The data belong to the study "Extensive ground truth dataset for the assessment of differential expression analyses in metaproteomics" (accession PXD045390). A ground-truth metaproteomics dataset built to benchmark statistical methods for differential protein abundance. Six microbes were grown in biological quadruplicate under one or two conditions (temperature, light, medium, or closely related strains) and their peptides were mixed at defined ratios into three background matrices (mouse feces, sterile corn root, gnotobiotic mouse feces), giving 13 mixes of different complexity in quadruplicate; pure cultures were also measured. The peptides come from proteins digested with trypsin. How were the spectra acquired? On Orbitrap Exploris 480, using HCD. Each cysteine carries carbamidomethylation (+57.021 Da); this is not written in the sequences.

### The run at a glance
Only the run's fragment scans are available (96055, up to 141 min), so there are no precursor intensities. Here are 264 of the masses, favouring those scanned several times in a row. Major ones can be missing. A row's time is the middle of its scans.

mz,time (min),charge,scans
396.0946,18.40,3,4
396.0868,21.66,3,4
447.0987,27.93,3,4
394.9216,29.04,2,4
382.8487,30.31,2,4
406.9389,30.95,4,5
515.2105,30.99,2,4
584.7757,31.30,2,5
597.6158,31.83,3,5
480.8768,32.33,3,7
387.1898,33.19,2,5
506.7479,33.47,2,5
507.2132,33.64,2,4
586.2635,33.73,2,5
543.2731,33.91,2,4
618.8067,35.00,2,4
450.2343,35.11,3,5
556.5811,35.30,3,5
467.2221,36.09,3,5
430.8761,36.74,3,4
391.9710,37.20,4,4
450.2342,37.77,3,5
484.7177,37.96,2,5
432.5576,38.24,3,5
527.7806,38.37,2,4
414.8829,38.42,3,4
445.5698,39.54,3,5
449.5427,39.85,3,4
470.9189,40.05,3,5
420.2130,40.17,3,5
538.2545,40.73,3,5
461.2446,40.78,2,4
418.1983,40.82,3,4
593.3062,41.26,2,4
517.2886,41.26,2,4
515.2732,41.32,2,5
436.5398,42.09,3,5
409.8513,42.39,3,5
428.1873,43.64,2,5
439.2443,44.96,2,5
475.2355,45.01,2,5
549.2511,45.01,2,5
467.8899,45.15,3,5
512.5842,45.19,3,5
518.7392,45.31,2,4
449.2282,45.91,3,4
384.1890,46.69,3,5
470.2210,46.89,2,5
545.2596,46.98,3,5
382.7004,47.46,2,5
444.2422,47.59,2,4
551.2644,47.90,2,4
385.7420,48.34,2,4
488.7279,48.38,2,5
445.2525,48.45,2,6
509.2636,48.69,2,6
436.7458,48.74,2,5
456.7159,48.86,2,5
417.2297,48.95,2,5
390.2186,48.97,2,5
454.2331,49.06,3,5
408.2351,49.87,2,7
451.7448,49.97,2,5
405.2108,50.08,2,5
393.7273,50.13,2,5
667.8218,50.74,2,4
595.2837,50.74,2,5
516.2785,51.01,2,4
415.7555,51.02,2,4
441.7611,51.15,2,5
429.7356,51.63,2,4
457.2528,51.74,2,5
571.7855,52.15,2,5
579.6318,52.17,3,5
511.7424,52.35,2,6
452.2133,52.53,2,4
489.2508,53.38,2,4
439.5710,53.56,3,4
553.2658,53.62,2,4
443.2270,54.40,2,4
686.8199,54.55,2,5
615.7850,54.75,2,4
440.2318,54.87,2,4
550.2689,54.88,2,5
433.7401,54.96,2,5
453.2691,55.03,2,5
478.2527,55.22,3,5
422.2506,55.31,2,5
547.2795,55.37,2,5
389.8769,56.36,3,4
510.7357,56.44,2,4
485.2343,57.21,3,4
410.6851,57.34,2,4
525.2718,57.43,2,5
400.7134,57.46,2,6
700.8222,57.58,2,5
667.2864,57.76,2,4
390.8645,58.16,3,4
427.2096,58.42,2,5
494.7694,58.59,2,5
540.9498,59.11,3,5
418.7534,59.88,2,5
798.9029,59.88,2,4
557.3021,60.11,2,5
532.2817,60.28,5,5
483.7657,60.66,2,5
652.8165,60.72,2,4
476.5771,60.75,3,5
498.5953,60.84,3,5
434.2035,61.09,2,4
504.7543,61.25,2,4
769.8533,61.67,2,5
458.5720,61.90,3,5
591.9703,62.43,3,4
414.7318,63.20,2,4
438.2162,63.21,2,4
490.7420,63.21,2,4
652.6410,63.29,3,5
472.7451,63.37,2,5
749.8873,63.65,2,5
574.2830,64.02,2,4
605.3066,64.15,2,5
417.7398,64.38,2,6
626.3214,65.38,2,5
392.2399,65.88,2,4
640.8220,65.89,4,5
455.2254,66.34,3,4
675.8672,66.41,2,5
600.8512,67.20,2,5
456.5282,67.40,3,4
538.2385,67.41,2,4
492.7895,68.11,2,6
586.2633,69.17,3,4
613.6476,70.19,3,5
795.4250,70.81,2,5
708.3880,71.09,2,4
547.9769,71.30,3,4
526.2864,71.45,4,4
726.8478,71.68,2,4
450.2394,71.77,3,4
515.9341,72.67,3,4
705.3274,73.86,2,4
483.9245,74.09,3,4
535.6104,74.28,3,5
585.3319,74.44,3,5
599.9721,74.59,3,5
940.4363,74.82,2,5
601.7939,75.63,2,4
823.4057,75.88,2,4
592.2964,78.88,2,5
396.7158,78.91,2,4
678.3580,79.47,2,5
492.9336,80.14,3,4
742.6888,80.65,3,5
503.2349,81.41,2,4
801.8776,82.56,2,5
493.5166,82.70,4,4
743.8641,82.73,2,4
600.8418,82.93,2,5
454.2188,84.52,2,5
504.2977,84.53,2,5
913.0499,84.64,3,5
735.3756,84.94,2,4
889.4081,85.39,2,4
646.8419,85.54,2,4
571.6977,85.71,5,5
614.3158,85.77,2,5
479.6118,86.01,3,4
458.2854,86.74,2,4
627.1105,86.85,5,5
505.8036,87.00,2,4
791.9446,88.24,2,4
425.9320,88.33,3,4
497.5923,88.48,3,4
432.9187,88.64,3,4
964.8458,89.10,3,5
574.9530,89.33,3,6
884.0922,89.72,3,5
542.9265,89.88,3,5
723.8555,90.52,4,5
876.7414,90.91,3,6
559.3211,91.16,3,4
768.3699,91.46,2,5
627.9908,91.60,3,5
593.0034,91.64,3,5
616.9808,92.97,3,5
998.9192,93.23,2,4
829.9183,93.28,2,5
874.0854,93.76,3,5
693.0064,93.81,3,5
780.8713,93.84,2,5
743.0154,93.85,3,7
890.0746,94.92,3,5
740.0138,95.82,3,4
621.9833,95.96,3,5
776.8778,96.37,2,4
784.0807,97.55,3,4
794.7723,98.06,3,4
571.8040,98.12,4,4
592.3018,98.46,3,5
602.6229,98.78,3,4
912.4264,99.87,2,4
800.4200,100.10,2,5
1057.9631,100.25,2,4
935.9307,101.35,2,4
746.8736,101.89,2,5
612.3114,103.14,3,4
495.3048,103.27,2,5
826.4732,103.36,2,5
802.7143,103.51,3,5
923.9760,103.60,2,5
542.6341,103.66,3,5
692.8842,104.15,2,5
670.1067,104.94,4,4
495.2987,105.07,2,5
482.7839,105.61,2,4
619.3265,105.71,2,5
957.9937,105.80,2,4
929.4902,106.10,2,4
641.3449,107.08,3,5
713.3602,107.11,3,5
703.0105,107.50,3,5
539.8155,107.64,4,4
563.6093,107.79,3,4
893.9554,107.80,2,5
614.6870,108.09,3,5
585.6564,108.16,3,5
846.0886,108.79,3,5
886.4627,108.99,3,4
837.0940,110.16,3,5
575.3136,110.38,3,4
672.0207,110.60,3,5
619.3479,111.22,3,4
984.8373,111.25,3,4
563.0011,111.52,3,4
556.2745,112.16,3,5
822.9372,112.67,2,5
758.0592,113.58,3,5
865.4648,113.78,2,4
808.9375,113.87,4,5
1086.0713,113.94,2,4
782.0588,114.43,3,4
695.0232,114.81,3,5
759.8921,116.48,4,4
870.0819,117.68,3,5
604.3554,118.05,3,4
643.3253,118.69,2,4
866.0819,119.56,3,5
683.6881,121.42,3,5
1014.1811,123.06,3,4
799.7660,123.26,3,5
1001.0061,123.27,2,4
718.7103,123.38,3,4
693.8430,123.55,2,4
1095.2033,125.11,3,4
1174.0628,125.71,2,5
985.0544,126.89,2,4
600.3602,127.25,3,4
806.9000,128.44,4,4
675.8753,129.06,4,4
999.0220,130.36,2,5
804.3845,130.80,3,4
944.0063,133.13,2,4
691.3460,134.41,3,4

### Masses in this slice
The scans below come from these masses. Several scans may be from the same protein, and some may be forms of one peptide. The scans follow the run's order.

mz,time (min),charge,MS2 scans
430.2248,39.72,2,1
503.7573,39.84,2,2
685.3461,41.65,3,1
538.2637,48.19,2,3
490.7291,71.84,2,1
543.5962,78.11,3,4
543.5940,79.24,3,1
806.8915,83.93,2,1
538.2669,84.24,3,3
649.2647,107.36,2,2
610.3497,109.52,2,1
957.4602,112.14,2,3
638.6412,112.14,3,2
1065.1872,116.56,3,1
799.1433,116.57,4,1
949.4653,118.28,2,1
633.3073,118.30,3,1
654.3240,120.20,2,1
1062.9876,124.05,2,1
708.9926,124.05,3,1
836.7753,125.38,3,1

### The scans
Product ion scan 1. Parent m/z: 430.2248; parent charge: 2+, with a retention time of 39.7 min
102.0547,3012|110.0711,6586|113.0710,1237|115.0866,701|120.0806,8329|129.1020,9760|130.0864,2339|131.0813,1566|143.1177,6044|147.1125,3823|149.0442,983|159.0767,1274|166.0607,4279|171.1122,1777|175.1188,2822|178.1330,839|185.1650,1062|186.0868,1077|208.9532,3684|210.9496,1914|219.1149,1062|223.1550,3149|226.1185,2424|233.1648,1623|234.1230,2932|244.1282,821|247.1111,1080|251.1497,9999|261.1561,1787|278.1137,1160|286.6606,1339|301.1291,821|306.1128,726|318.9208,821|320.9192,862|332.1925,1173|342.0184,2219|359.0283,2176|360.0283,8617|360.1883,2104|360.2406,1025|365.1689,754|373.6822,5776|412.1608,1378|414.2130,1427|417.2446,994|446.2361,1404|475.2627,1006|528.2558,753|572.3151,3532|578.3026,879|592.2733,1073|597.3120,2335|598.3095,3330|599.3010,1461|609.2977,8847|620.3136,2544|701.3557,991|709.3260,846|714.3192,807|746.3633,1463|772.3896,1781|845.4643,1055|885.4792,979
ID: LHYNANK (prob. 99%)
Protein: Ribonucleoside-diphosphate reductase subunit beta (nrdF, Q1MBD6, Rhizobium johnstonii)
Identified fragments:
| m/z | ion |
|---|---|
| 251.1497 | b2 |
| 129.1020 | y1-H2O |
| 609.2977 | y5 |
| 110.0711 | imm. H |
| 373.6822 | y6 2+ |
| 147.1125 | y1 |
| 223.1550 | a2 |
| 130.0864 | y1-NH3 |
| 261.1561 | y2 |
| 746.3633 | y6 |
| 414.2130 | b3 |
| 446.2361 | y4 |
| 332.1925 | y3 |
| 592.2733 | y5-NH3 |
| 244.1282 | y2-NH3 |
| 365.1689 | y6-NH3 2+ |
| 528.2558 | b4 |

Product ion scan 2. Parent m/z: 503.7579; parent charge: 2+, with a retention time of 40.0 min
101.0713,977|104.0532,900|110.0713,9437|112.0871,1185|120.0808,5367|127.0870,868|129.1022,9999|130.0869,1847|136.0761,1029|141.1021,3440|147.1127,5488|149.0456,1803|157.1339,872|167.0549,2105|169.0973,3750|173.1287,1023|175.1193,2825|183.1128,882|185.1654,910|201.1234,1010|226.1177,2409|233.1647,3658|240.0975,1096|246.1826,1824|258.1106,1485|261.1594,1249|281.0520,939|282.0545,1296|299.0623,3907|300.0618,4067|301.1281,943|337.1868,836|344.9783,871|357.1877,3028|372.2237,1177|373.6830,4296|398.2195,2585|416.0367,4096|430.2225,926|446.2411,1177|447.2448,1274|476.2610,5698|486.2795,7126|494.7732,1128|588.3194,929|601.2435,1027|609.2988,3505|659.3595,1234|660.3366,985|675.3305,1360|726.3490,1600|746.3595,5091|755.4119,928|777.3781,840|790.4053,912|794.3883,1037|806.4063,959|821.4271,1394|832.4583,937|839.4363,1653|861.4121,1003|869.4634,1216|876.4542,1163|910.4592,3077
Compared with scan 1, the neutral mass is about 147.07 Da heavier. The peaks in common include scan 1's y1, y4 and y5. Shifted by that mass: that scan's b2 to 398.2195 (b3 here), b4 to 675.3305 (b5 here).
ID: FLHYNANK (prob. 99%)
Protein: Ribonucleoside-diphosphate reductase subunit beta (nrdF, Q1MBD6, Rhizobium johnstonii)
Identified fragments:
| m/z | ion |
|---|---|
| 129.1022 | y1-H2O |
| 110.0713 | imm. H |
| 147.1127 | y1 |
| 120.0808 | imm. F |
| 746.3595 | b6 |
| 373.6830 | b6 2+ |
| 233.1647 | a2 |
| 609.2988 | y5 |
| 398.2195 | b3 |
| 130.0869 | y1-NH3 |
| 675.3305 | b5 |
| 261.1594 | b2 |
| 446.2411 | y4 |
| 136.0761 | imm. Y |
| 430.2225 | y7 2+ |

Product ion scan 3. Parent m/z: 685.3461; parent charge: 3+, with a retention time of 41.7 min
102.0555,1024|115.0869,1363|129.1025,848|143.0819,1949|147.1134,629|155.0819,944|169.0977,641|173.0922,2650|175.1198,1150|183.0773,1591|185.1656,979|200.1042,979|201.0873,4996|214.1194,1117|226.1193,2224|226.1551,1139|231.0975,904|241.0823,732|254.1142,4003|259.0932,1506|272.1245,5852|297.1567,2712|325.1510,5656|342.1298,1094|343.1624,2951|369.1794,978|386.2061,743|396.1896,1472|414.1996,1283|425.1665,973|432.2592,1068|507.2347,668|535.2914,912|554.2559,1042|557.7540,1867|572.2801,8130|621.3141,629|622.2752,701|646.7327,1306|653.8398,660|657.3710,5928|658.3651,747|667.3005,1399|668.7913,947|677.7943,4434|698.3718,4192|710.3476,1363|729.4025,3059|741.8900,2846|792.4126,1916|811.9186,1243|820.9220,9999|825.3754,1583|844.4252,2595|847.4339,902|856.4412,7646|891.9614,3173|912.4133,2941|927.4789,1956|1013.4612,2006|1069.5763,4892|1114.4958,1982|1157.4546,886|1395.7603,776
ID: EAAAAGTSPTGAPKN(+0.98)GAVQQAR (prob. 98%)
Protein: Transcriptional regulatory protein ChvI (RL0036, Q1MNG3, Rhizobium johnstonii)
Identified fragments:
| m/z | ion |
|---|---|
| 820.9220 | y17 2+ |
| 856.4412 | y18 2+ |
| 272.1245 | b3 |
| 325.1510 | b4-H2O |
| 201.0873 | b2 |
| 1069.5763 | y10 |
| 698.3718 | y14 2+ |
| 254.1142 | b3-H2O |
| 891.9614 | y19 2+ |
| 729.4025 | y7 |
| 343.1624 | b4 |
| 741.8900 | y15 2+ |
| 173.0922 | a2 |
| 844.4252 | y8 |
| 226.1193 | int(GAP) |
| 927.4789 | y20 2+ |
| 143.0819 | int(AA) |
| 792.4126 | y16 2+ |
| 183.0773 | b2-H2O |
| 396.1896 | b5-H2O |
| 115.0869 | int(AA-CO) |
| 414.1996 | b5 |
| 811.9186 | y17-H2O 2+ |
| 175.1198 | y1 |
| 226.1551 | int(PK) |
| 214.1194 | int(AAA) |
| 554.2559 | b7-H2O |
| 102.0555 | a1 |
| 200.1042 | int(QA) |
| 535.2914 | y10 2+ |
| 847.4339 | y18-H2O 2+ |
| 386.2061 | a5 |
| 169.0977 | int(AP) |

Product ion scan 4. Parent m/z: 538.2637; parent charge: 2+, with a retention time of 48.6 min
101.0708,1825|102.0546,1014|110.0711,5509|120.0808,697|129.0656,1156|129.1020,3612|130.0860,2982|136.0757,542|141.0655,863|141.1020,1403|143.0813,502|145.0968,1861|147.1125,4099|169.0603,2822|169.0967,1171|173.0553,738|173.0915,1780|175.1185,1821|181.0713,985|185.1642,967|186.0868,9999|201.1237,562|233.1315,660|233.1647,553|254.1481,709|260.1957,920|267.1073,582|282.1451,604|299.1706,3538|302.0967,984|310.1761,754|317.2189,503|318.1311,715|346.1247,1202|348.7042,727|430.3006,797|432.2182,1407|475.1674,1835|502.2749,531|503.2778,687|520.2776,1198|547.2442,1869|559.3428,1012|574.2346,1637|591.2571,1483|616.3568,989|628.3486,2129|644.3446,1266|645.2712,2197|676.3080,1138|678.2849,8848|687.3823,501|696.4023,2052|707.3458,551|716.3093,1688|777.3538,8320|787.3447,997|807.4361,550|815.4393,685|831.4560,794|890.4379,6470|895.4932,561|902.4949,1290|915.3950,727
ID: GQLVMDQER (prob. 99%)
Protein: Transcriptional regulatory protein ChvI (RL0036, Q1MNG3, Rhizobium johnstonii)
Identified fragments:
| m/z | ion |
|---|---|
| 186.0868 | b2 |
| 678.2849 | y5 |
| 777.3538 | y6 |
| 890.4379 | y7 |
| 299.1706 | b3 |
| 169.0603 | b2-NH3 |
| 547.2442 | y4 |
| 101.0708 | imm. Q |
| 175.1185 | y1 |
| 432.2182 | y3 |
| 102.0546 | imm. E |
| 282.1451 | b3-NH3 |

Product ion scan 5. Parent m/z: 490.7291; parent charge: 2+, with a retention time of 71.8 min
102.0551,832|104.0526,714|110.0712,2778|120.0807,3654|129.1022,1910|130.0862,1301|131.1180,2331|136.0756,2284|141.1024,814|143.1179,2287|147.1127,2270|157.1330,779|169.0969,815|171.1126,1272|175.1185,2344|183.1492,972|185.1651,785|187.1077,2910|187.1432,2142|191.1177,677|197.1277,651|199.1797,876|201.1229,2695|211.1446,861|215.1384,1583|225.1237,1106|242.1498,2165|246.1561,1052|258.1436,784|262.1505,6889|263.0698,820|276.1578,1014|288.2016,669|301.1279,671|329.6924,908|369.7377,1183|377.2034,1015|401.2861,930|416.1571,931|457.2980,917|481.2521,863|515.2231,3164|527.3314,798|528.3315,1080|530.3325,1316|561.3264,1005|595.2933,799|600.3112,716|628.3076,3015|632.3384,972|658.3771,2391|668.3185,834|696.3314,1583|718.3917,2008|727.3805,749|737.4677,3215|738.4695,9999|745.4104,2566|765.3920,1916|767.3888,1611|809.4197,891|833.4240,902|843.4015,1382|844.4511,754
ID: M(+15.99)DGMELLR (prob. 90%)
Protein: Transcriptional regulatory protein ChvI (RL0036, Q1MNG3, Rhizobium johnstonii)
Identified fragments:
| m/z | ion |
|---|---|
| 175.1185 | y1 |
| 718.3917 | y6 |
| 530.3325 | y4 |
| 401.2861 | y3 |
| 833.4240 | y7 |
| 102.0551 | imm. E |
| 263.0698 | b2 |
| 104.0526 | imm. M |
| 288.2016 | y2 |
Probable second peptide in the scan: HYDVIVSPAITEK, 3+, precursor 491.26. Ions: y1 147.1127, y2 276.1578, b2 301.1279, y3 377.2034, b3 416.1571, b4 515.2231, y5 561.3264, b5 628.3076, y6 658.3771, b6 727.3805, y7 745.4104

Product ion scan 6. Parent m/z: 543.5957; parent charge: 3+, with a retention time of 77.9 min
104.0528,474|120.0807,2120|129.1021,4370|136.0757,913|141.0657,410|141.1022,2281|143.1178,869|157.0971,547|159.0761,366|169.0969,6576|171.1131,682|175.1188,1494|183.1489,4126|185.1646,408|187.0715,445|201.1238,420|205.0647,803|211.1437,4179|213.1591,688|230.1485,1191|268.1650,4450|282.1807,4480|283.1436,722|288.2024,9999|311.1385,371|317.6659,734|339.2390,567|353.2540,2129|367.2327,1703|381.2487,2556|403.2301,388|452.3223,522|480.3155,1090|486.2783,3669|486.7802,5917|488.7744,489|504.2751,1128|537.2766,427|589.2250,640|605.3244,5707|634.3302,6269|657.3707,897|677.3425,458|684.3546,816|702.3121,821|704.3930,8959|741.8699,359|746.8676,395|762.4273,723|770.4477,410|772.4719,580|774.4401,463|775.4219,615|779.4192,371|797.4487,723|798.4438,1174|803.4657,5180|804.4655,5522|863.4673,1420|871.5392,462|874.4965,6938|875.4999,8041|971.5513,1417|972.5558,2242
ID: M(+15.99)GADDFITKPFSQR (prob. 90%)
Protein: Transcriptional regulatory protein ChvI (RL0036, Q1MNG3, Rhizobium johnstonii)
Identified fragments:
| m/z | ion |
|---|---|
| 634.3302 | y5 |
| 120.0807 | imm. F |
| 175.1188 | y1 |
| 863.4673 | y7 |
| 702.3121 | b7-CH4SO |
| 205.0647 | b2 |
| 317.6659 | y5 2+ |
| 762.4273 | y6 |
| 589.2250 | b6-CH4SO |
| 488.7744 | y8 2+ |
| 104.0528 | imm. M |
| 677.3425 | y11 2+ |
| 537.2766 | y4 |
| 141.0657 | b2-CH4SO |
Probable second peptide in the scan: LPAVVTTDLR, 2+, precursor 542.82. Ions: b2 211.1437, b3 282.1807, y2 288.2024, b4 381.2487, y3 403.2301, b5 480.3155, y4 504.2751, y5 605.3244, y6 704.3930, y7 803.4657, y8 874.4965, y9 971.5513

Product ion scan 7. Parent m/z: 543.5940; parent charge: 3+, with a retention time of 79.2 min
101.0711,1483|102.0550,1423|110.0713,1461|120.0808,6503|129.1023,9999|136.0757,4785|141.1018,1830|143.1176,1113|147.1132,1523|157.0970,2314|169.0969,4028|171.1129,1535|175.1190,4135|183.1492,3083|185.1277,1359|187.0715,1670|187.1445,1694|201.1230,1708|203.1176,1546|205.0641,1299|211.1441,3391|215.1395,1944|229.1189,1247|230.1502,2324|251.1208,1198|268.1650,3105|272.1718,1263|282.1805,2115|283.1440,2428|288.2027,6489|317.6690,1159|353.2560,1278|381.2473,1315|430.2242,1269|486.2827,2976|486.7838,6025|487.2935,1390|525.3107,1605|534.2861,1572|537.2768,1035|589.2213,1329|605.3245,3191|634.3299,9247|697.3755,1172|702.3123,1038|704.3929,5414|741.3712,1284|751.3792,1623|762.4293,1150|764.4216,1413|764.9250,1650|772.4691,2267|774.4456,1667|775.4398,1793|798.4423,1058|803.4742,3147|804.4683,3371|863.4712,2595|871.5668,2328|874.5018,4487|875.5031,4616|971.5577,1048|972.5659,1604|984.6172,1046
The same precursor as scan 6. Recurring here: scan 6's b2, y1, y4, y5, y5 2+, y6 and y7.
ID: M(+15.99)GADDFITKPFSQR (prob. 99%)
Protein: Transcriptional regulatory protein ChvI (RL0036, Q1MNG3, Rhizobium johnstonii)
Identified fragments:
| m/z | ion |
|---|---|
| 634.3299 | y5 |
| 120.0808 | imm. F |
| 175.1190 | y1 |
| 863.4712 | y7 |
| 101.0711 | imm. Q |
| 589.2213 | b6-CH4SO |
| 205.0641 | b2 |
| 741.3712 | y13 2+ |
| 317.6690 | y5 2+ |
| 762.4293 | y6 |
| 702.3123 | b7-CH4SO |
| 537.2768 | y4 |
Probable second peptide in the scan: LPAVVTTDLR, 2+, precursor 542.82. Ions: b2 211.1441, b3 282.1805, y2 288.2027, b4 381.2473, y5 605.3245, y6 704.3929, y8 874.5018, y9 971.5577

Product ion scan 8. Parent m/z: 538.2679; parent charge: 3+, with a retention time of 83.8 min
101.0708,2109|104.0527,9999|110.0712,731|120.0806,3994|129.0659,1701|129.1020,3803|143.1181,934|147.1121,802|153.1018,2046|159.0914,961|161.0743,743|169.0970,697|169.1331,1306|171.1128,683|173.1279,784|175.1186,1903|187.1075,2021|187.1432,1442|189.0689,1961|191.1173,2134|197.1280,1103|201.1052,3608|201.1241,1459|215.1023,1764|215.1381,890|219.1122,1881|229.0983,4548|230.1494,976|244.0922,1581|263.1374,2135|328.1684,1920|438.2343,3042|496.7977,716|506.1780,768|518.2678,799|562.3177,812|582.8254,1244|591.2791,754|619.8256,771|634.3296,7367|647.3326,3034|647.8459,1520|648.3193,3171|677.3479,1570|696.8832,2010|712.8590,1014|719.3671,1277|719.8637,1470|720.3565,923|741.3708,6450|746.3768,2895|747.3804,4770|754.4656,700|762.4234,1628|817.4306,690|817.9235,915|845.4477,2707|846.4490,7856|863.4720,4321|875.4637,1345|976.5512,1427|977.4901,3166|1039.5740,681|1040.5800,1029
Against scan 7, the neutral mass is about 15.98 Da lighter. The peaks in common include that scan's y1, y5, y6, y7 and y13 2+.
ID: MGADDFITKPFSQR (prob. 90%)
Protein: Transcriptional regulatory protein ChvI (RL0036, Q1MNG3, Rhizobium johnstonii)
Identified fragments:
| m/z | ion |
|---|---|
| 104.0527 | imm. M |
| 846.4490 | y7-NH3 |
| 634.3296 | y5 |
| 741.3708 | y13 2+ |
| 863.4720 | y7 |
| 120.0806 | imm. F |
| 101.0708 | imm. Q |
| 189.0689 | b2 |
| 175.1186 | y1 |
| 129.0659 | int(GA) |
| 762.4234 | y6 |
| 244.0922 | int(GAD) |
| 677.3479 | y11 2+ |
| 187.1432 | int(IT-CO) |
| 976.5512 | y8 |
| 197.1280 | int(IT-H2O) |
| 712.8590 | y12 2+ |
| 230.1494 | int(TK) |
| 215.1381 | int(IT) |
| 562.3177 | y9 2+ |
| 619.8256 | y10 2+ |
| 161.0743 | a2 |

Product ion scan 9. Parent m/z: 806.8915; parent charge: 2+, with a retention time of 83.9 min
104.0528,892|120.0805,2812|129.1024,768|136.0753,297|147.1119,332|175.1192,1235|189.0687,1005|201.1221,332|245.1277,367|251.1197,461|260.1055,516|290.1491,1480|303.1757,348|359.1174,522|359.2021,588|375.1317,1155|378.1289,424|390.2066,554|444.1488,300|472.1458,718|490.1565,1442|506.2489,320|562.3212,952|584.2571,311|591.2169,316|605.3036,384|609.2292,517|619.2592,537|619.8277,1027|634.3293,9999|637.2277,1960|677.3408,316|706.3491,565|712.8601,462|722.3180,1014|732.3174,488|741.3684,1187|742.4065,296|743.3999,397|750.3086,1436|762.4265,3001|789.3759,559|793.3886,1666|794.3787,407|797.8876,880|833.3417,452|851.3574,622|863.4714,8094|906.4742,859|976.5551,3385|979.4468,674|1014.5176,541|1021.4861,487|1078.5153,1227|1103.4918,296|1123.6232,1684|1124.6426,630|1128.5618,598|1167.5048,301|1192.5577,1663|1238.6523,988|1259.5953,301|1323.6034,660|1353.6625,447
Same neutral mass as scan 8, at another charge and at about the same time. Shared peaks include that scan's y6, y7, y8, y9 2+, y10 2+, y11 2+, y12 2+ and y13 2+.
ID: MGADDFITKPFSQR (prob. 99%)
Protein: Transcriptional regulatory protein ChvI (RL0036, Q1MNG3, Rhizobium johnstonii)
Identified fragments:
| m/z | ion |
|---|---|
| 634.3293 | y5 |
| 863.4714 | y7 |
| 976.5551 | y8 |
| 762.4265 | y6 |
| 120.0805 | imm. F |
| 637.2277 | b6 |
| 1123.6232 | y9 |
| 490.1565 | b5 |
| 750.3086 | b7 |
| 175.1192 | y1 |
| 741.3684 | y13 2+ |
| 375.1317 | b4 |
| 619.8277 | y10 2+ |
| 722.3180 | a7 |
| 189.0687 | b2 |
| 1238.6523 | y10 |
| 562.3212 | y9 2+ |
| 104.0528 | imm. M |
| 797.8876 | prec-H2O 2+ |
| 472.1458 | b5-H2O |
| 979.4468 | b9 |
| 851.3574 | b8 |
| 390.2066 | y3 |
| 359.1174 | int(GADD) |
| 609.2292 | a6 |
| 260.1055 | b3 |
| 712.8601 | y12 2+ |
| 833.3417 | b8-H2O |
| 1353.6625 | y11 |
| 378.1289 | int(DDF) |
| 245.1277 | int(PF) |
| 303.1757 | y2 |
| 677.3408 | y11 2+ |

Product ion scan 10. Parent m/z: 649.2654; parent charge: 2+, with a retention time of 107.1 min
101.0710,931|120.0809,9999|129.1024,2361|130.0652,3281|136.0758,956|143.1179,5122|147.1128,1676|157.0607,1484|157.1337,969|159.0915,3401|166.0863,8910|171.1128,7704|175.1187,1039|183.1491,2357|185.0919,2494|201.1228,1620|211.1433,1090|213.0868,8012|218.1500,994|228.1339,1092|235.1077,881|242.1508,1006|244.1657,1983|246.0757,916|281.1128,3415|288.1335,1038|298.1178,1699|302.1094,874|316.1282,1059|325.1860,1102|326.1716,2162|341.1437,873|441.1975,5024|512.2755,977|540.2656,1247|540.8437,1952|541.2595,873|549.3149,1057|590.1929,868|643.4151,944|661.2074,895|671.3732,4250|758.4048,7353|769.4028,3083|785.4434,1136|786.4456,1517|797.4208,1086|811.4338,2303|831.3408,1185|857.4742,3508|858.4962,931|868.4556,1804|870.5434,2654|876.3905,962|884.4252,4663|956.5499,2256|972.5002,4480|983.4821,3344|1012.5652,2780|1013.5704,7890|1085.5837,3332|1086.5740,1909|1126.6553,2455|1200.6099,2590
ID: AVATEDEDWDF (prob. 98%)
Protein: Ribonucleoside-diphosphate reductase subunit beta (nrdF, Q1MBD6, Rhizobium johnstonii)
Identified fragments:
| m/z | ion |
|---|---|
| 120.0809 | imm. F |
| 166.0863 | y1 |
| 171.1128 | b2 |
| 143.1179 | a2 |
| 281.1128 | y2 |
| 159.0915 | imm. W |
| 831.3408 | b8 |
| 325.1860 | b4-H2O |
| 242.1508 | b3 |

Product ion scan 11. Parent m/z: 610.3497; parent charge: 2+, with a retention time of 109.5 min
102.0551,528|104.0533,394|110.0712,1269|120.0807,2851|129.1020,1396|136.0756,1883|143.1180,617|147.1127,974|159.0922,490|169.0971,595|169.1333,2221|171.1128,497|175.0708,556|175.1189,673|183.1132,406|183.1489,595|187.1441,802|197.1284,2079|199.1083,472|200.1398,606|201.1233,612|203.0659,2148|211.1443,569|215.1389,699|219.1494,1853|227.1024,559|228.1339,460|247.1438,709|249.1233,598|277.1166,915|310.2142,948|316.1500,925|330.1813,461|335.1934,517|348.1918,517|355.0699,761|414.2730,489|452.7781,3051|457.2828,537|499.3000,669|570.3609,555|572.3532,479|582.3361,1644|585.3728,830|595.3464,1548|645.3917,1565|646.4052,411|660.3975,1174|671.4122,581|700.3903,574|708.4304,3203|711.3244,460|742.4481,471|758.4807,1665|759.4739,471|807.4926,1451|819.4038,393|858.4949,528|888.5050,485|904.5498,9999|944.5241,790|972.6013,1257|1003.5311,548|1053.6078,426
ID: SDIPVIFLTSK (prob. 99%)
Protein: Transcriptional regulatory protein ChvI (RL0036, Q1MNG3, Rhizobium johnstonii)
Identified fragments:
| m/z | ion |
|---|---|
| 904.5498 | y8 |
| 708.4304 | y6 |
| 452.7781 | y8 2+ |
| 120.0807 | imm. F |
| 203.0659 | b2 |
| 595.3464 | y5 |
| 807.4926 | y7 |
| 129.1020 | y1-H2O |
| 147.1127 | y1 |
| 310.2142 | int(IPV) |
| 316.1500 | b3 |
| 671.4122 | int(PVIFLT) |
| 175.0708 | a2 |
| 570.3609 | int(PVIFL) |
| 457.2828 | int(PVIF) |
| 335.1934 | y3 |

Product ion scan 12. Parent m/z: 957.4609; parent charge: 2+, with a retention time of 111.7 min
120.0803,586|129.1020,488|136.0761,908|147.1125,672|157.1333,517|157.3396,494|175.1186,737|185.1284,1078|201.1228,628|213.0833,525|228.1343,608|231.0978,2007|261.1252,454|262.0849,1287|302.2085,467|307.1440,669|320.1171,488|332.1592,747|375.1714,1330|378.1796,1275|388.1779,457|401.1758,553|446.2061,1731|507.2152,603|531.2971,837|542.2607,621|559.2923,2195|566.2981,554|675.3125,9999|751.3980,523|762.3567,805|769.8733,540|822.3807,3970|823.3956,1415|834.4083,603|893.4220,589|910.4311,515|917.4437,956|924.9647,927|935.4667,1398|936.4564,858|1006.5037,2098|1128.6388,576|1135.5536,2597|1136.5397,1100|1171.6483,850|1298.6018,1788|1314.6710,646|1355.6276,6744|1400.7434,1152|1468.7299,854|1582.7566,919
ID: ALM(+15.99)NLGYEALFPAEACK (prob. 99%)
Protein: Ribonucleoside-diphosphate reductase subunit beta (nrdF, Q1MBD6, Rhizobium johnstonii)
Identified fragments:
| m/z | ion |
|---|---|
| 675.3125 | y6 |
| 1355.6276 | y12 |
| 822.3807 | y7 |
| 1135.5536 | y10 |
| 559.2923 | b5 |
| 1006.5037 | y9 |
| 1298.6018 | y11 |
| 446.2061 | b4 |
| 935.4667 | y8 |
| 375.1714 | int(LM(+15.99)N) |
| 262.0849 | int(M(+15.99)N) |
| 378.1796 | y3 |
| 185.1284 | b2 |
| 917.4437 | y8-H2O |
| 1582.7566 | y14 |
| 136.0761 | imm. Y |
| 1468.7299 | y13 |
| 531.2971 | a5 |
| 762.3567 | b7-NH3 |
| 332.1592 | b3 |
| 147.1125 | y1 |
| 307.1440 | y2 |
| 542.2607 | b5-NH3 |
| 228.1343 | int(NL) |
| 120.0803 | imm. F |
| 157.1333 | a2 |
| 129.1020 | y1-H2O |
| 261.1252 | int(LM(+15.99)) |

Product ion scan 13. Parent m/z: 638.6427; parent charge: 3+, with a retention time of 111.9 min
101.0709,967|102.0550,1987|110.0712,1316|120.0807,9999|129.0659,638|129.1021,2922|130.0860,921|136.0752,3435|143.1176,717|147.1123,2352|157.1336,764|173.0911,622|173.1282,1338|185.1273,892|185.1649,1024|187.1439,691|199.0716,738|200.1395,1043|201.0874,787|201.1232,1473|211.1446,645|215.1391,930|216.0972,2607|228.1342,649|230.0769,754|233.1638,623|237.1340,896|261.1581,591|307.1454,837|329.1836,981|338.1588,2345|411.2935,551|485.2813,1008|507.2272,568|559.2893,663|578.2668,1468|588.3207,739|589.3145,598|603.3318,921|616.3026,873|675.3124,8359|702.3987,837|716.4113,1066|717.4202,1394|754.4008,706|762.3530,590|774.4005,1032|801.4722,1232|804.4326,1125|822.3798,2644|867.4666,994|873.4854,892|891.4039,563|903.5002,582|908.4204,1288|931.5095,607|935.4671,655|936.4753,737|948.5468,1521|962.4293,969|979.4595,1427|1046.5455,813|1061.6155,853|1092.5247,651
The same neutral mass as scan 12, in a different charge state and at about the same time. Shared peaks include scan 12's b2, b5, y1, y2, y6, y7 and y8.
ID: ALM(+15.99)NLGYEALFPAEACK (prob. 99%)
Protein: Ribonucleoside-diphosphate reductase subunit beta (nrdF, Q1MBD6, Rhizobium johnstonii)
Identified fragments:
| m/z | ion |
|---|---|
| 120.0807 | imm. F |
| 675.3124 | y6 |
| 136.0752 | imm. Y |
| 129.1021 | y1-H2O |
| 822.3798 | y7 |
| 147.1123 | y1 |
| 338.1588 | y6 2+ |
| 102.0550 | imm. E |
| 578.2668 | y5 |
| 979.4595 | b9 |
| 908.4204 | b8 |
| 200.1395 | int(NL-CO) |
| 962.4293 | b9-NH3 |
| 130.0860 | y1-NH3 |
| 185.1273 | b2 |
| 616.3026 | b6 |
| 307.1454 | y2 |
| 201.0874 | int(EA) |
| 157.1336 | a2 |
| 588.3207 | a6 |
| 936.4753 | y8 isotope |
| 559.2893 | b5 |
| 935.4671 | y8 |
| 1092.5247 | b10 |
| 228.1342 | int(NL) |
| 233.1638 | int(LF-CO) |
| 173.0911 | int(EA-CO) |
| 261.1581 | int(LF) |
| 762.3530 | b7-NH3 |
| 507.2272 | y4 |
| 891.4039 | b8-NH3 |

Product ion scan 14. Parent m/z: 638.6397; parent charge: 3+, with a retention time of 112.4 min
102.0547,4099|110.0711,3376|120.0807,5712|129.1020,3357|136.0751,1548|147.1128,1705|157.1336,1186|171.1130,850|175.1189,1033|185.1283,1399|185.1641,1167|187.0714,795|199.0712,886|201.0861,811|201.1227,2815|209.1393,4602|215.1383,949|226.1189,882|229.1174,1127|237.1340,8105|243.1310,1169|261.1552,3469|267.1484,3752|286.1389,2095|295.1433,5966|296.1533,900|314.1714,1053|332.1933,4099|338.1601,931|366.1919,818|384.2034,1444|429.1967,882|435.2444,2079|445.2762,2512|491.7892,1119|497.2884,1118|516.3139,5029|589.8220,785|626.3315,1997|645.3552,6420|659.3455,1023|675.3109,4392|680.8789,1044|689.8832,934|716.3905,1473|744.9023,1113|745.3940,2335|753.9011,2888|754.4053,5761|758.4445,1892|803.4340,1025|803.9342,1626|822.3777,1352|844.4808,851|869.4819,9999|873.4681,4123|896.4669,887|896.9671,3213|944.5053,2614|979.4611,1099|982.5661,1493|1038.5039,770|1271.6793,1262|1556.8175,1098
The same precursor as scan 13 and at about the same time. Shared peaks include that scan's b2, b9, y1, y6, y6 2+ and y7.
ID: ALM(+15.99)NLGYEALFPAEACK (prob. 90%)
Protein: Ribonucleoside-diphosphate reductase subunit beta (nrdF, Q1MBD6, Rhizobium johnstonii)
Identified fragments:
| m/z | ion |
|---|---|
| 120.0807 | imm. F |
| 675.3109 | y6 |
| 102.0547 | imm. E |
| 129.1020 | y1-H2O |
| 147.1128 | y1 |
| 136.0751 | imm. Y |
| 185.1283 | b2 |
| 822.3777 | y7 |
| 157.1336 | a2 |
| 979.4611 | b9 |
| 338.1601 | y6 2+ |
Probable second peptide in the scan: HVFLEKPPGATLSEVADLEALANK, 4+, precursor 638.10. Ions: b2 237.1340, y2 261.1552, y3 332.1933, b3 384.2034, y4 445.2762, b4 497.2884, y5 516.3139, b5 626.3315, y6 645.3552, y7 758.4445, y8 873.4681, y9 944.5053

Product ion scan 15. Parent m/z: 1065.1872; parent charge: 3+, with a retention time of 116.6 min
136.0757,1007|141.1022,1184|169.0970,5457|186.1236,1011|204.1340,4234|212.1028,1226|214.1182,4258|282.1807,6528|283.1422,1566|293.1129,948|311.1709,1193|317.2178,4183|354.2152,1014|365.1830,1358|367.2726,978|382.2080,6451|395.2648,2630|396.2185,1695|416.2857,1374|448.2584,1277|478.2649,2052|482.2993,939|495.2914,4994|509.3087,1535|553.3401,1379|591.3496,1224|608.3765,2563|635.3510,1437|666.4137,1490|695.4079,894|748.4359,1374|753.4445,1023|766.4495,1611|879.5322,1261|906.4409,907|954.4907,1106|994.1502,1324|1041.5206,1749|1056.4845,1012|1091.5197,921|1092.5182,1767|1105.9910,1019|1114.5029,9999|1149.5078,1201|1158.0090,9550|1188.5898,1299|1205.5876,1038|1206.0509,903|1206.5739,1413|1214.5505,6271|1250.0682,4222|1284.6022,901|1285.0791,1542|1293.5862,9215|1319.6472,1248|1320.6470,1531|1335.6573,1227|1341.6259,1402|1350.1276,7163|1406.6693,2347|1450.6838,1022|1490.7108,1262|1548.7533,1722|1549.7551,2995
ID: VNPAILSALSPNADENHDFFSGSGSSYVIGK (prob. 98%)
Protein: Ribonucleoside-diphosphate reductase subunit beta (nrdF, Q1MBD6, Rhizobium johnstonii)
Identified fragments:
| m/z | ion |
|---|---|
| 1114.5029 | y21 2+ |
| 1158.0090 | y22 2+ |
| 1293.5862 | y25 2+ |
| 1350.1276 | y26 2+ |
| 282.1807 | int(PAI) |
| 382.2080 | b4 |
| 1214.5505 | y23 2+ |
| 169.0970 | int(PA) |
| 495.2914 | b5 |
| 214.1182 | b2 |
| 204.1340 | y2 |
| 1250.0682 | y24 2+ |
| 317.2178 | y3 |
| 395.2648 | int(PAIL) |
| 608.3765 | b6 |
| 1406.6693 | y27 2+ |
| 478.2649 | b5-NH3 |
| 1041.5206 | y11 |
| 766.4495 | b8 |
| 283.1422 | int(NPA) |
| 1285.0791 | y25-NH3 2+ |
| 1341.6259 | y26-NH3 2+ |
| 416.2857 | y4 |
| 748.4359 | b8-H2O |
| 365.1830 | b4-NH3 |
| 994.1502 | y29 3+ |
| 1188.5898 | y12 |
| 1490.7108 | y29 2+ |
| 879.5322 | b9 |
| 1335.6573 | y13 |
| 212.1028 | int(NP) |
| 591.3496 | b6-NH3 |
| 1149.5078 | y22-NH3 2+ |
| 311.1709 | b3 |
| 141.1022 | int(PA-CO) |
| 954.4907 | y10 |
| 1450.6838 | y14 |
| 1105.9910 | y21-NH3 2+ |
| 354.2152 | a4 |
| 186.1236 | a2 |
| 136.0757 | imm. Y |
| 482.2993 | int(PAILS) |
| 1206.0509 | y23-NH3 2+ |
| 695.4079 | b7 |

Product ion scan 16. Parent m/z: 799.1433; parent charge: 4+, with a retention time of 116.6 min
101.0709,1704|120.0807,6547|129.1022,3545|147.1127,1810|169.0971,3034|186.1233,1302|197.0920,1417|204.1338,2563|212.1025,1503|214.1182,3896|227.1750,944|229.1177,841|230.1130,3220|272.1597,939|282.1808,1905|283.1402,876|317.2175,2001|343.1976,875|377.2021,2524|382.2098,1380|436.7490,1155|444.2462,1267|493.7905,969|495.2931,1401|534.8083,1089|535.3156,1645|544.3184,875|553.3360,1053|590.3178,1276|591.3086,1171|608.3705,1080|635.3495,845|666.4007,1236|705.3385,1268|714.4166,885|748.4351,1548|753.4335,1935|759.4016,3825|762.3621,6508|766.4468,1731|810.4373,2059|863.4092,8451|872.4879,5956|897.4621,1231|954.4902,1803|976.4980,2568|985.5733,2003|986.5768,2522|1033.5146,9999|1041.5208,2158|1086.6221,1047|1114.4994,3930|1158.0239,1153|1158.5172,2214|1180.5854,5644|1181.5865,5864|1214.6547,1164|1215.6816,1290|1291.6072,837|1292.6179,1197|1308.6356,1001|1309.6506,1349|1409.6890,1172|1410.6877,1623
Same neutral mass as scan 15, in a different charge state and at about the same time. The peaks in common include scan 15's b6, b8, y2, y3, y10, y11, y21 2+ and y22 2+.
ID: VNPAILSALSPNADENHDFFSGSGSSYVIGK (prob. 90%)
Protein: Ribonucleoside-diphosphate reductase subunit beta (nrdF, Q1MBD6, Rhizobium johnstonii)
Identified fragments:
| m/z | ion |
|---|---|
| 120.0807 | imm. F |
| 1114.4994 | y21 2+ |
| 214.1182 | b2 |
| 129.1022 | y1-H2O |
| 204.1338 | y2 |
| 1158.5172 | y22 2+ isotope |
| 1041.5208 | y11 |
| 810.4373 | y8 |
| 317.2175 | y3 |
| 282.1808 | int(PAI) |
| 147.1127 | y1 |
| 954.4902 | y10 |
| 766.4468 | b8 |
| 748.4351 | b8-H2O |
| 197.0920 | b2-NH3 |
| 495.2931 | b5 |
| 382.2098 | b4 |
| 186.1233 | a2 |
| 897.4621 | y9 |
| 1158.0239 | y22 2+ |
| 608.3705 | b6 |
| 553.3360 | int(PAILSA) |
| 272.1597 | int(LSA) |
| 283.1402 | int(NPA) |
Probable second peptide in the scan: LDKSPAFILTQFGLTGDNVTEK, 3+, precursor 798.76. Ions: b2 229.1177, y3 377.2021, b4 444.2462, y5 590.3178, y6 705.3385, b7 759.4016, y7 762.3621, y8 863.4092, b8 872.4879, y9 976.4980, b9 985.5733, y10 1033.5146, b10 1086.6221, y11 1180.5854, y12 1308.6356, y13 1409.6890

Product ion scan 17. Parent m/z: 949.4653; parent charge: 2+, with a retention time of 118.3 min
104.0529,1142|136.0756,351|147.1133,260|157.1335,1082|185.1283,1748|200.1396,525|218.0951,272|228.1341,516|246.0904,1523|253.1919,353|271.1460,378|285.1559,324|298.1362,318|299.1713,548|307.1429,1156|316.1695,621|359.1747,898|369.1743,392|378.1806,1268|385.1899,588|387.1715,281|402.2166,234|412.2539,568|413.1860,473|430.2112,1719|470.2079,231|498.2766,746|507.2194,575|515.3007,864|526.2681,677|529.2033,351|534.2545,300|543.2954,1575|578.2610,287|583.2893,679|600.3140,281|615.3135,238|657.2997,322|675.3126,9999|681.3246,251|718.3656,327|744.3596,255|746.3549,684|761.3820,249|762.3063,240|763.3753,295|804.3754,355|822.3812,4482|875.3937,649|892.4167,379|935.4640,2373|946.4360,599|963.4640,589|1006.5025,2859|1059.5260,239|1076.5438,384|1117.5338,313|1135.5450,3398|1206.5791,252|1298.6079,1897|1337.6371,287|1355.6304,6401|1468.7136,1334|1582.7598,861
Compared with scan 14, the neutral mass is about 15.98 Da lighter. Recurring here: that scan's b2, y1, y6 and y7. Shifted by that mass: scan 14's b9 to 963.4640.
ID: ALMNLGYEALFPAEACK (prob. 99%)
Protein: Ribonucleoside-diphosphate reductase subunit beta (nrdF, Q1MBD6, Rhizobium johnstonii)
Identified fragments:
| m/z | ion |
|---|---|
| 675.3126 | y6 |
| 1355.6304 | y12 |
| 822.3812 | y7 |
| 1135.5450 | y10 |
| 1006.5025 | y9 |
| 935.4640 | y8 |
| 1298.6079 | y11 |
| 185.1283 | b2 |
| 430.2112 | b4 |
| 543.2954 | b5 |
| 246.0904 | int(MN) |
| 1468.7136 | y13 |
| 378.1806 | y3 |
| 307.1429 | y2 |
| 104.0529 | imm. M |
| 157.1335 | a2 |
| 359.1747 | int(LMN) |
| 515.3007 | a5 |
| 1582.7598 | y14 |
| 746.3549 | b7-NH3 |
| 583.2893 | b6-NH3 |
| 526.2681 | b5-NH3 |
| 875.3937 | b8-NH3 |
| 316.1695 | b3 |
| 946.4360 | b9-NH3 |
| 963.4640 | b9 |
| 507.2194 | y4 |
| 200.1396 | int(NL-CO) |
| 228.1341 | int(NL) |
| 413.1860 | b4-NH3 |
| 369.1743 | int(PAEA) |
| 1076.5438 | b10 |
| 892.4167 | b8 |
| 804.3754 | y7-H2O |
| 136.0756 | imm. Y |
| 529.2033 | int(PAEAC) |
| 285.1559 | int(NLG) |
| 657.2997 | y6-H2O |
| 1117.5338 | y10-H2O |
| 763.3753 | b7 |
| 578.2610 | y5 |
| 600.3140 | b6 |
| 218.0951 | int(MN-CO) |
| 147.1133 | y1 |
| 1206.5791 | b11-NH3 |
| 1059.5260 | b10-NH3 |
| 402.2166 | a4 |

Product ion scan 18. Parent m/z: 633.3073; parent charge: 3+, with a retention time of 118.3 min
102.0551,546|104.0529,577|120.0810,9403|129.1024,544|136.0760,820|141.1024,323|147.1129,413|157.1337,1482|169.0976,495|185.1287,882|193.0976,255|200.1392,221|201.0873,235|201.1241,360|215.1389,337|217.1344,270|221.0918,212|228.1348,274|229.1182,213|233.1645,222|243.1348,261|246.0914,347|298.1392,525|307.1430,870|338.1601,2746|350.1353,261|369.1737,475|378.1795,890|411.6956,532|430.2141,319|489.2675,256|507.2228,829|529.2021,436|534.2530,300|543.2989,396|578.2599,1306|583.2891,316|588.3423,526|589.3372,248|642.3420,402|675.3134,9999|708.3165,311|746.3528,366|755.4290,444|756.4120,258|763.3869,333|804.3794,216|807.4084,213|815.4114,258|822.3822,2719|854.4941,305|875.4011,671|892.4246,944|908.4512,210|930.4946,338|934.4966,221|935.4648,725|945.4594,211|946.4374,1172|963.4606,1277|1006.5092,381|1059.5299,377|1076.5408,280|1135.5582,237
Same neutral mass as scan 17, in a different charge state and at about the same time. Recurring here: scan 17's y2, y3, y4, y5, y6, y7, y8 and y9.
ID: ALMNLGYEALFPAEACK (prob. 99%)
Protein: Ribonucleoside-diphosphate reductase subunit beta (nrdF, Q1MBD6, Rhizobium johnstonii)
Identified fragments:
| m/z | ion |
|---|---|
| 675.3134 | y6 |
| 120.0810 | imm. F |
| 338.1601 | y6 2+ |
| 822.3822 | y7 |
| 157.1337 | a2 |
| 578.2599 | y5 |
| 963.4606 | b9 |
| 946.4374 | b9-NH3 |
| 892.4246 | b8 |
| 378.1795 | y3 |
| 185.1287 | b2 |
| 307.1430 | y2 |
| 507.2228 | y4 |
| 136.0760 | imm. Y |
| 935.4648 | y8 |
| 875.4011 | b8-NH3 |
| 104.0529 | imm. M |
| 102.0551 | imm. E |
| 129.1024 | y1-H2O |
| 411.6956 | y7 2+ |
| 298.1392 | int(PAE) |
| 169.0976 | int(PA) |
| 147.1129 | y1 |
| 543.2989 | b5 |
| 1006.5092 | y9 |
| 746.3528 | b7-NH3 |
| 246.0914 | int(MN) |
| 763.3869 | b7 |
| 141.1024 | int(PA-CO) |
| 430.2141 | b4 |
| 583.2891 | b6-NH3 |
| 1076.5408 | b10 |
| 228.1348 | int(NL) |
| 350.1353 | int(GYE) |
| 193.0976 | int(GY-CO) |
| 201.0873 | int(EA) |
| 200.1392 | int(NL-CO) |
| 221.0918 | int(GY) |
| 945.4594 | b9-H2O |
Probable second peptide in the scan: IKADDVIVIDNLVAAEAK, 3+, precursor 633.03. Ions: y5 489.2675, b6 642.3420, b7 755.4290, b8 854.4941, y9 930.4946

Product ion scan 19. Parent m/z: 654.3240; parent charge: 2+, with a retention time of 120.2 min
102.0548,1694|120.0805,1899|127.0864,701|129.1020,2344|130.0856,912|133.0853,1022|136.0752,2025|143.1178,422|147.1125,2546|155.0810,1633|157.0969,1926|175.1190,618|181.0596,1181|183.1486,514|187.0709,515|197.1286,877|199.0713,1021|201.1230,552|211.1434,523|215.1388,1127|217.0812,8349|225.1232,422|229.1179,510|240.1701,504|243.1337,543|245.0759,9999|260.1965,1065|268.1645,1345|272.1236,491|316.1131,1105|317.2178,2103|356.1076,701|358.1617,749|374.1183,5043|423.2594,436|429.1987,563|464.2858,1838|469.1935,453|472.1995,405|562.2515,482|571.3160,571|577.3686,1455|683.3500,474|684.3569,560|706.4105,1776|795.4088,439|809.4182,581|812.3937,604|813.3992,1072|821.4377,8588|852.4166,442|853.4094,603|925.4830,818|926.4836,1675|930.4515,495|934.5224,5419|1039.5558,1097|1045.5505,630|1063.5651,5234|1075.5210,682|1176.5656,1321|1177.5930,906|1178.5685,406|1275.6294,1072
ID: DEEIDELFGLK (prob. 99%)
Protein: Transcriptional regulatory protein ChvI (RL0036, Q1MNG3, Rhizobium johnstonii)
Identified fragments:
| m/z | ion |
|---|---|
| 245.0759 | b2 |
| 821.4377 | y7 |
| 217.0812 | a2 |
| 934.5224 | y8 |
| 1063.5651 | y9 |
| 374.1183 | b3 |
| 147.1125 | y1 |
| 129.1020 | y1-H2O |
| 317.2178 | y3 |
| 120.0805 | imm. F |
| 464.2858 | y4 |
| 706.4105 | y6 |
| 102.0548 | imm. E |
| 577.3686 | y5 |
| 215.1388 | int(EI-CO) |
| 260.1965 | y2 |
| 130.0856 | y1-NH3 |
| 358.1617 | int(EID) |
| 356.1076 | b3-H2O |
| 1045.5505 | y9-H2O |
| 201.1230 | int(ID-CO) |
| 243.1337 | int(EI) |
| 229.1179 | int(ID) |
| 469.1935 | b4-H2O |
| 225.1232 | int(EI-H2O) |
Probable second peptide in the scan: VGVDAEIVTHEWAEYLK, 3+, precursor 653.67. Ions: b2 157.0969, y3 423.2594, b7 684.3569, y6 809.4182, y8 1075.5210, y9 1176.5656, y10 1275.6294

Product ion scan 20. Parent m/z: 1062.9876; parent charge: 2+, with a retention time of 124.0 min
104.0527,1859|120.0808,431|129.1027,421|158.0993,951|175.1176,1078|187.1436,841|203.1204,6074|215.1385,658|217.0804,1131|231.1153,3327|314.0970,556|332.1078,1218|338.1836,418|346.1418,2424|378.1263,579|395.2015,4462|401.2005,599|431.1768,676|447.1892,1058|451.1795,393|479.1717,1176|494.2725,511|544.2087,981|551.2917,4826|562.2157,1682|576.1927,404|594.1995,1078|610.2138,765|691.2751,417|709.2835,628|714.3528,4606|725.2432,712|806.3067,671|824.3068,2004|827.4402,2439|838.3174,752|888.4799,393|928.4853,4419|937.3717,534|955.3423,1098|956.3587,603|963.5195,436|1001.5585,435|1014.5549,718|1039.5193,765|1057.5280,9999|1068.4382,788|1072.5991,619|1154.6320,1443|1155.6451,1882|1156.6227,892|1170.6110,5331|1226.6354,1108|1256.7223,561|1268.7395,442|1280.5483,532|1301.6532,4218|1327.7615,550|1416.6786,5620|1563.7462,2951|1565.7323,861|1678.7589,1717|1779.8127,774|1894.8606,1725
ID: MVDTDFDMIETLYGVGYR (prob. 99%)
Protein: Transcriptional regulatory protein ChvI (RL0036, Q1MNG3, Rhizobium johnstonii)
Identified fragments:
| m/z | ion |
|---|---|
| 1057.5280 | y9 |
| 203.1204 | a2 |
| 1416.6786 | y12 |
| 1170.6110 | y10 |
| 551.2917 | y5 |
| 714.3528 | y6 |
| 395.2015 | y3 |
| 928.4853 | y8 |
| 1301.6532 | y11 |
| 231.1153 | b2 |
| 1563.7462 | y13 |
| 827.4402 | y7 |
| 346.1418 | b3 |
| 824.3068 | b7 |
| 104.0527 | imm. M |
| 1894.8606 | y16 |
| 1678.7589 | y14 |
| 562.2157 | b5 |
| 332.1078 | int(DTD) |
| 479.1717 | int(DTDF) |
| 217.0804 | int(DT) |
| 955.3423 | b8 |
| 175.1176 | y1 |
| 447.1892 | b4 |
| 544.2087 | b5-H2O |
| 187.1436 | int(TL-CO) |
| 1068.4382 | b9 |
| 1779.8127 | y15 |
| 1039.5193 | y9-H2O |
| 431.1768 | int(VDTD) |
| 806.3067 | b7-H2O |
| 215.1385 | int(TL) |
| 709.2835 | b6 |
| 378.1263 | int(DFD) |
| 314.0970 | int(DTD-H2O) |
| 494.2725 | y4 |
| 120.0808 | imm. F |
| 338.1836 | y2 |
| 691.2751 | b6-H2O |
Probable second peptide in the scan: ISPSGADGLAALALADAAVQSVK, 2+, precursor 1063.08. Ions: y9 888.4799, y10 1001.5585, y11 1072.5991, y13 1256.7223, y14 1327.7615

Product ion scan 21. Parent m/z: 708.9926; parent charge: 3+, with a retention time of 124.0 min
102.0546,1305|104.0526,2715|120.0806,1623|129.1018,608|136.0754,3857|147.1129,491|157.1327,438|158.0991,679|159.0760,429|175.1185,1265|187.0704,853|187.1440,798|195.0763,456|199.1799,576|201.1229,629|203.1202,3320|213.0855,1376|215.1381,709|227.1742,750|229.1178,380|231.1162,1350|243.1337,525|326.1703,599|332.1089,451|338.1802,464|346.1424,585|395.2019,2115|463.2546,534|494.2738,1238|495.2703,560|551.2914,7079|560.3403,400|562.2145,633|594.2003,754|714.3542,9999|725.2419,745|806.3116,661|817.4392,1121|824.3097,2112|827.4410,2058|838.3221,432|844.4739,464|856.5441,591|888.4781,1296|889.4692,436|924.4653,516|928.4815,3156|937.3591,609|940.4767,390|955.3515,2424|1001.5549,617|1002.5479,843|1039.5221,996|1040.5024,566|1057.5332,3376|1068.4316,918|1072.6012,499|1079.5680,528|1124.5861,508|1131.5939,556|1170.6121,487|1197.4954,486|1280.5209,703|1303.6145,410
Same neutral mass as scan 20, in a different charge state and at about the same time. Shared peaks include scan 20's y3, y4, y5, y6, y7, y8, y9 and y10.
ID: MVDTDFDMIETLYGVGYR (prob. 99%)
Protein: Transcriptional regulatory protein ChvI (RL0036, Q1MNG3, Rhizobium johnstonii)
Identified fragments:
| m/z | ion |
|---|---|
| 714.3542 | y6 |
| 551.2914 | y5 |
| 136.0754 | imm. Y |
| 1057.5332 | y9 |
| 203.1202 | a2 |
| 928.4815 | y8 |
| 104.0526 | imm. M |
| 955.3515 | b8 |
| 395.2019 | y3 |
| 824.3097 | b7 |
| 827.4410 | y7 |
| 120.0806 | imm. F |
| 231.1162 | b2 |
| 102.0546 | imm. E |
| 175.1185 | y1 |
| 494.2738 | y4 |
| 1039.5221 | y9-H2O |
| 1068.4316 | b9 |
| 187.1440 | int(TL-CO) |
| 215.1381 | int(TL) |
| 1280.5209 | b11-H2O |
| 806.3116 | b7-H2O |
| 562.2145 | b5 |
| 346.1424 | b3 |
| 1040.5024 | y9-NH3 |
| 243.1337 | int(IE) |
| 1170.6121 | y10 |
| 1197.4954 | b10 |
| 338.1802 | y2 |
| 332.1089 | int(DTD) |
Probable second peptide in the scan: ISPSGADGLAALALADAAVQSVK, 3+, precursor 709.05. Ions: y1 147.1129, b2 201.1229, y5 560.3403, y8 817.4392, y9 888.4781, b11 940.4767, y10 1001.5549, y11 1072.6012, b13 1124.5861

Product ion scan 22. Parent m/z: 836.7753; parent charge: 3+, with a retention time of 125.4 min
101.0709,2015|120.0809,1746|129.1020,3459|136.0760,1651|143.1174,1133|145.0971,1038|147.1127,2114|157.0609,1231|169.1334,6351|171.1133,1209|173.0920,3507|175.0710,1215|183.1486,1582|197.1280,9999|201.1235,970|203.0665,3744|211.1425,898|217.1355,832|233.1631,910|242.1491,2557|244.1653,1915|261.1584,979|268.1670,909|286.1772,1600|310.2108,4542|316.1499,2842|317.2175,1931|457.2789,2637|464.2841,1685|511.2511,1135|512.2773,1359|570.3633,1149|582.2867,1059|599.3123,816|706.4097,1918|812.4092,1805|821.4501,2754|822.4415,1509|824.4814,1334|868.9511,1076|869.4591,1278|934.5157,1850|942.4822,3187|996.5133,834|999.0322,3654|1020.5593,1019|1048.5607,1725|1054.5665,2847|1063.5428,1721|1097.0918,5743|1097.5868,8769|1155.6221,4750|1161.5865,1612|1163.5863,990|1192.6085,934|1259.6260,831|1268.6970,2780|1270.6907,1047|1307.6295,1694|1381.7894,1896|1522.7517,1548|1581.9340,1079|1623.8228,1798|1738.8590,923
Compared with scan 19, this peptide measures about 1200.67 Da heavier. Recurring here: scan 19's y1, y3, y4, y6, y7 and y8.
ID: SDIPVIFLTSKDEEIDELFGLK (prob. 99%)
Protein: Transcriptional regulatory protein ChvI (RL0036, Q1MNG3, Rhizobium johnstonii)
Identified fragments:
| m/z | ion |
|---|---|
| 1097.5868 | y19 2+ isotope |
| 1097.0918 | y19 2+ |
| 310.2108 | int(IPV) |
| 203.0665 | b2 |
| 999.0322 | y17 2+ |
| 129.1020 | y1-H2O |
| 942.4822 | y16 2+ |
| 316.1499 | b3 |
| 821.4501 | y7 |
| 457.2789 | int(PVIF) |
| 147.1127 | y1 |
| 317.2175 | y3 |
| 706.4097 | y6 |
| 934.5157 | y8 |
| 812.4092 | y14 2+ |
| 1623.8228 | y14 |
| 120.0809 | imm. F |
| 1048.5607 | y18 2+ |
| 1307.6295 | y11 |
| 464.2841 | y4 |
| 1522.7517 | y13 |
| 512.2773 | b5 |
| 869.4591 | y15 2+ isotope |
| 175.0710 | a2 |
| 570.3633 | int(PVIFL) |
| 868.9511 | y15 2+ |
| 1192.6085 | y10 |

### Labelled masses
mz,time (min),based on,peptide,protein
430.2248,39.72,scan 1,LHYNANK,nrdF
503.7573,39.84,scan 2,FLHYNANK,nrdF
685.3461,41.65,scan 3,EAAAAGTSPTGAPKN(+0.98)GAVQQAR,Transcriptional regulatory protein ChvI (Q1MNG3)
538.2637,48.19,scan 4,GQLVMDQER,Transcriptional regulatory protein ChvI (Q1MNG3)
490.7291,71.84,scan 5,M(+15.99)DGMELLR,Transcriptional regulatory protein ChvI (Q1MNG3)
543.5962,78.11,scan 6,M(+15.99)GADDFITKPFSQR,Transcriptional regulatory protein ChvI (Q1MNG3)
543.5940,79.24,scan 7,M(+15.99)GADDFITKPFSQR,Transcriptional regulatory protein ChvI (Q1MNG3)
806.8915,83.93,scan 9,MGADDFITKPFSQR,Transcriptional regulatory protein ChvI (Q1MNG3)
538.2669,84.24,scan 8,MGADDFITKPFSQR,Transcriptional regulatory protein ChvI (Q1MNG3)
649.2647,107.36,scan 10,AVATEDEDWDF,nrdF
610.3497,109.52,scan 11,SDIPVIFLTSK,Transcriptional regulatory protein ChvI (Q1MNG3)
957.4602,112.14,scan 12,ALM(+15.99)NLGYEALFPAEACK,nrdF
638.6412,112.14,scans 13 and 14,ALM(+15.99)NLGYEALFPAEACK,nrdF
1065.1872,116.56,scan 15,VNPAILSALSPNADENHDFFSGSGSSYVIGK,nrdF
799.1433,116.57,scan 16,VNPAILSALSPNADENHDFFSGSGSSYVIGK,nrdF
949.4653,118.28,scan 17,ALMNLGYEALFPAEACK,nrdF
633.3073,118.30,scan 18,ALMNLGYEALFPAEACK,nrdF
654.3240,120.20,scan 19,DEEIDELFGLK,Transcriptional regulatory protein ChvI (Q1MNG3)
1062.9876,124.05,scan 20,MVDTDFDMIETLYGVGYR,Transcriptional regulatory protein ChvI (Q1MNG3)
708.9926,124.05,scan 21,MVDTDFDMIETLYGVGYR,Transcriptional regulatory protein ChvI (Q1MNG3)
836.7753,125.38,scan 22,SDIPVIFLTSKDEEIDELFGLK,Transcriptional regulatory protein ChvI (Q1MNG3)

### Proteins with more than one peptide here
- Scans 1, 2, 10, 12, 13, 14, 15, 16, 17 and 18: 5 peptides of Ribonucleoside-diphosphate reductase subunit beta (nrdF, Q1MBD6, Rhizobium johnstonii). These scans cover residues 258-324 of its 324 residues.
- Scans 3, 4, 5, 6, 7, 8, 9, 11, 19, 20, 21 and 22: 8 peptides of Transcriptional regulatory protein ChvI (RL0036, Q1MNG3, Rhizobium johnstonii). These scans cover residues 58-65, 71-106, 123-144, 149-157 and 222-239 of its 244 residues.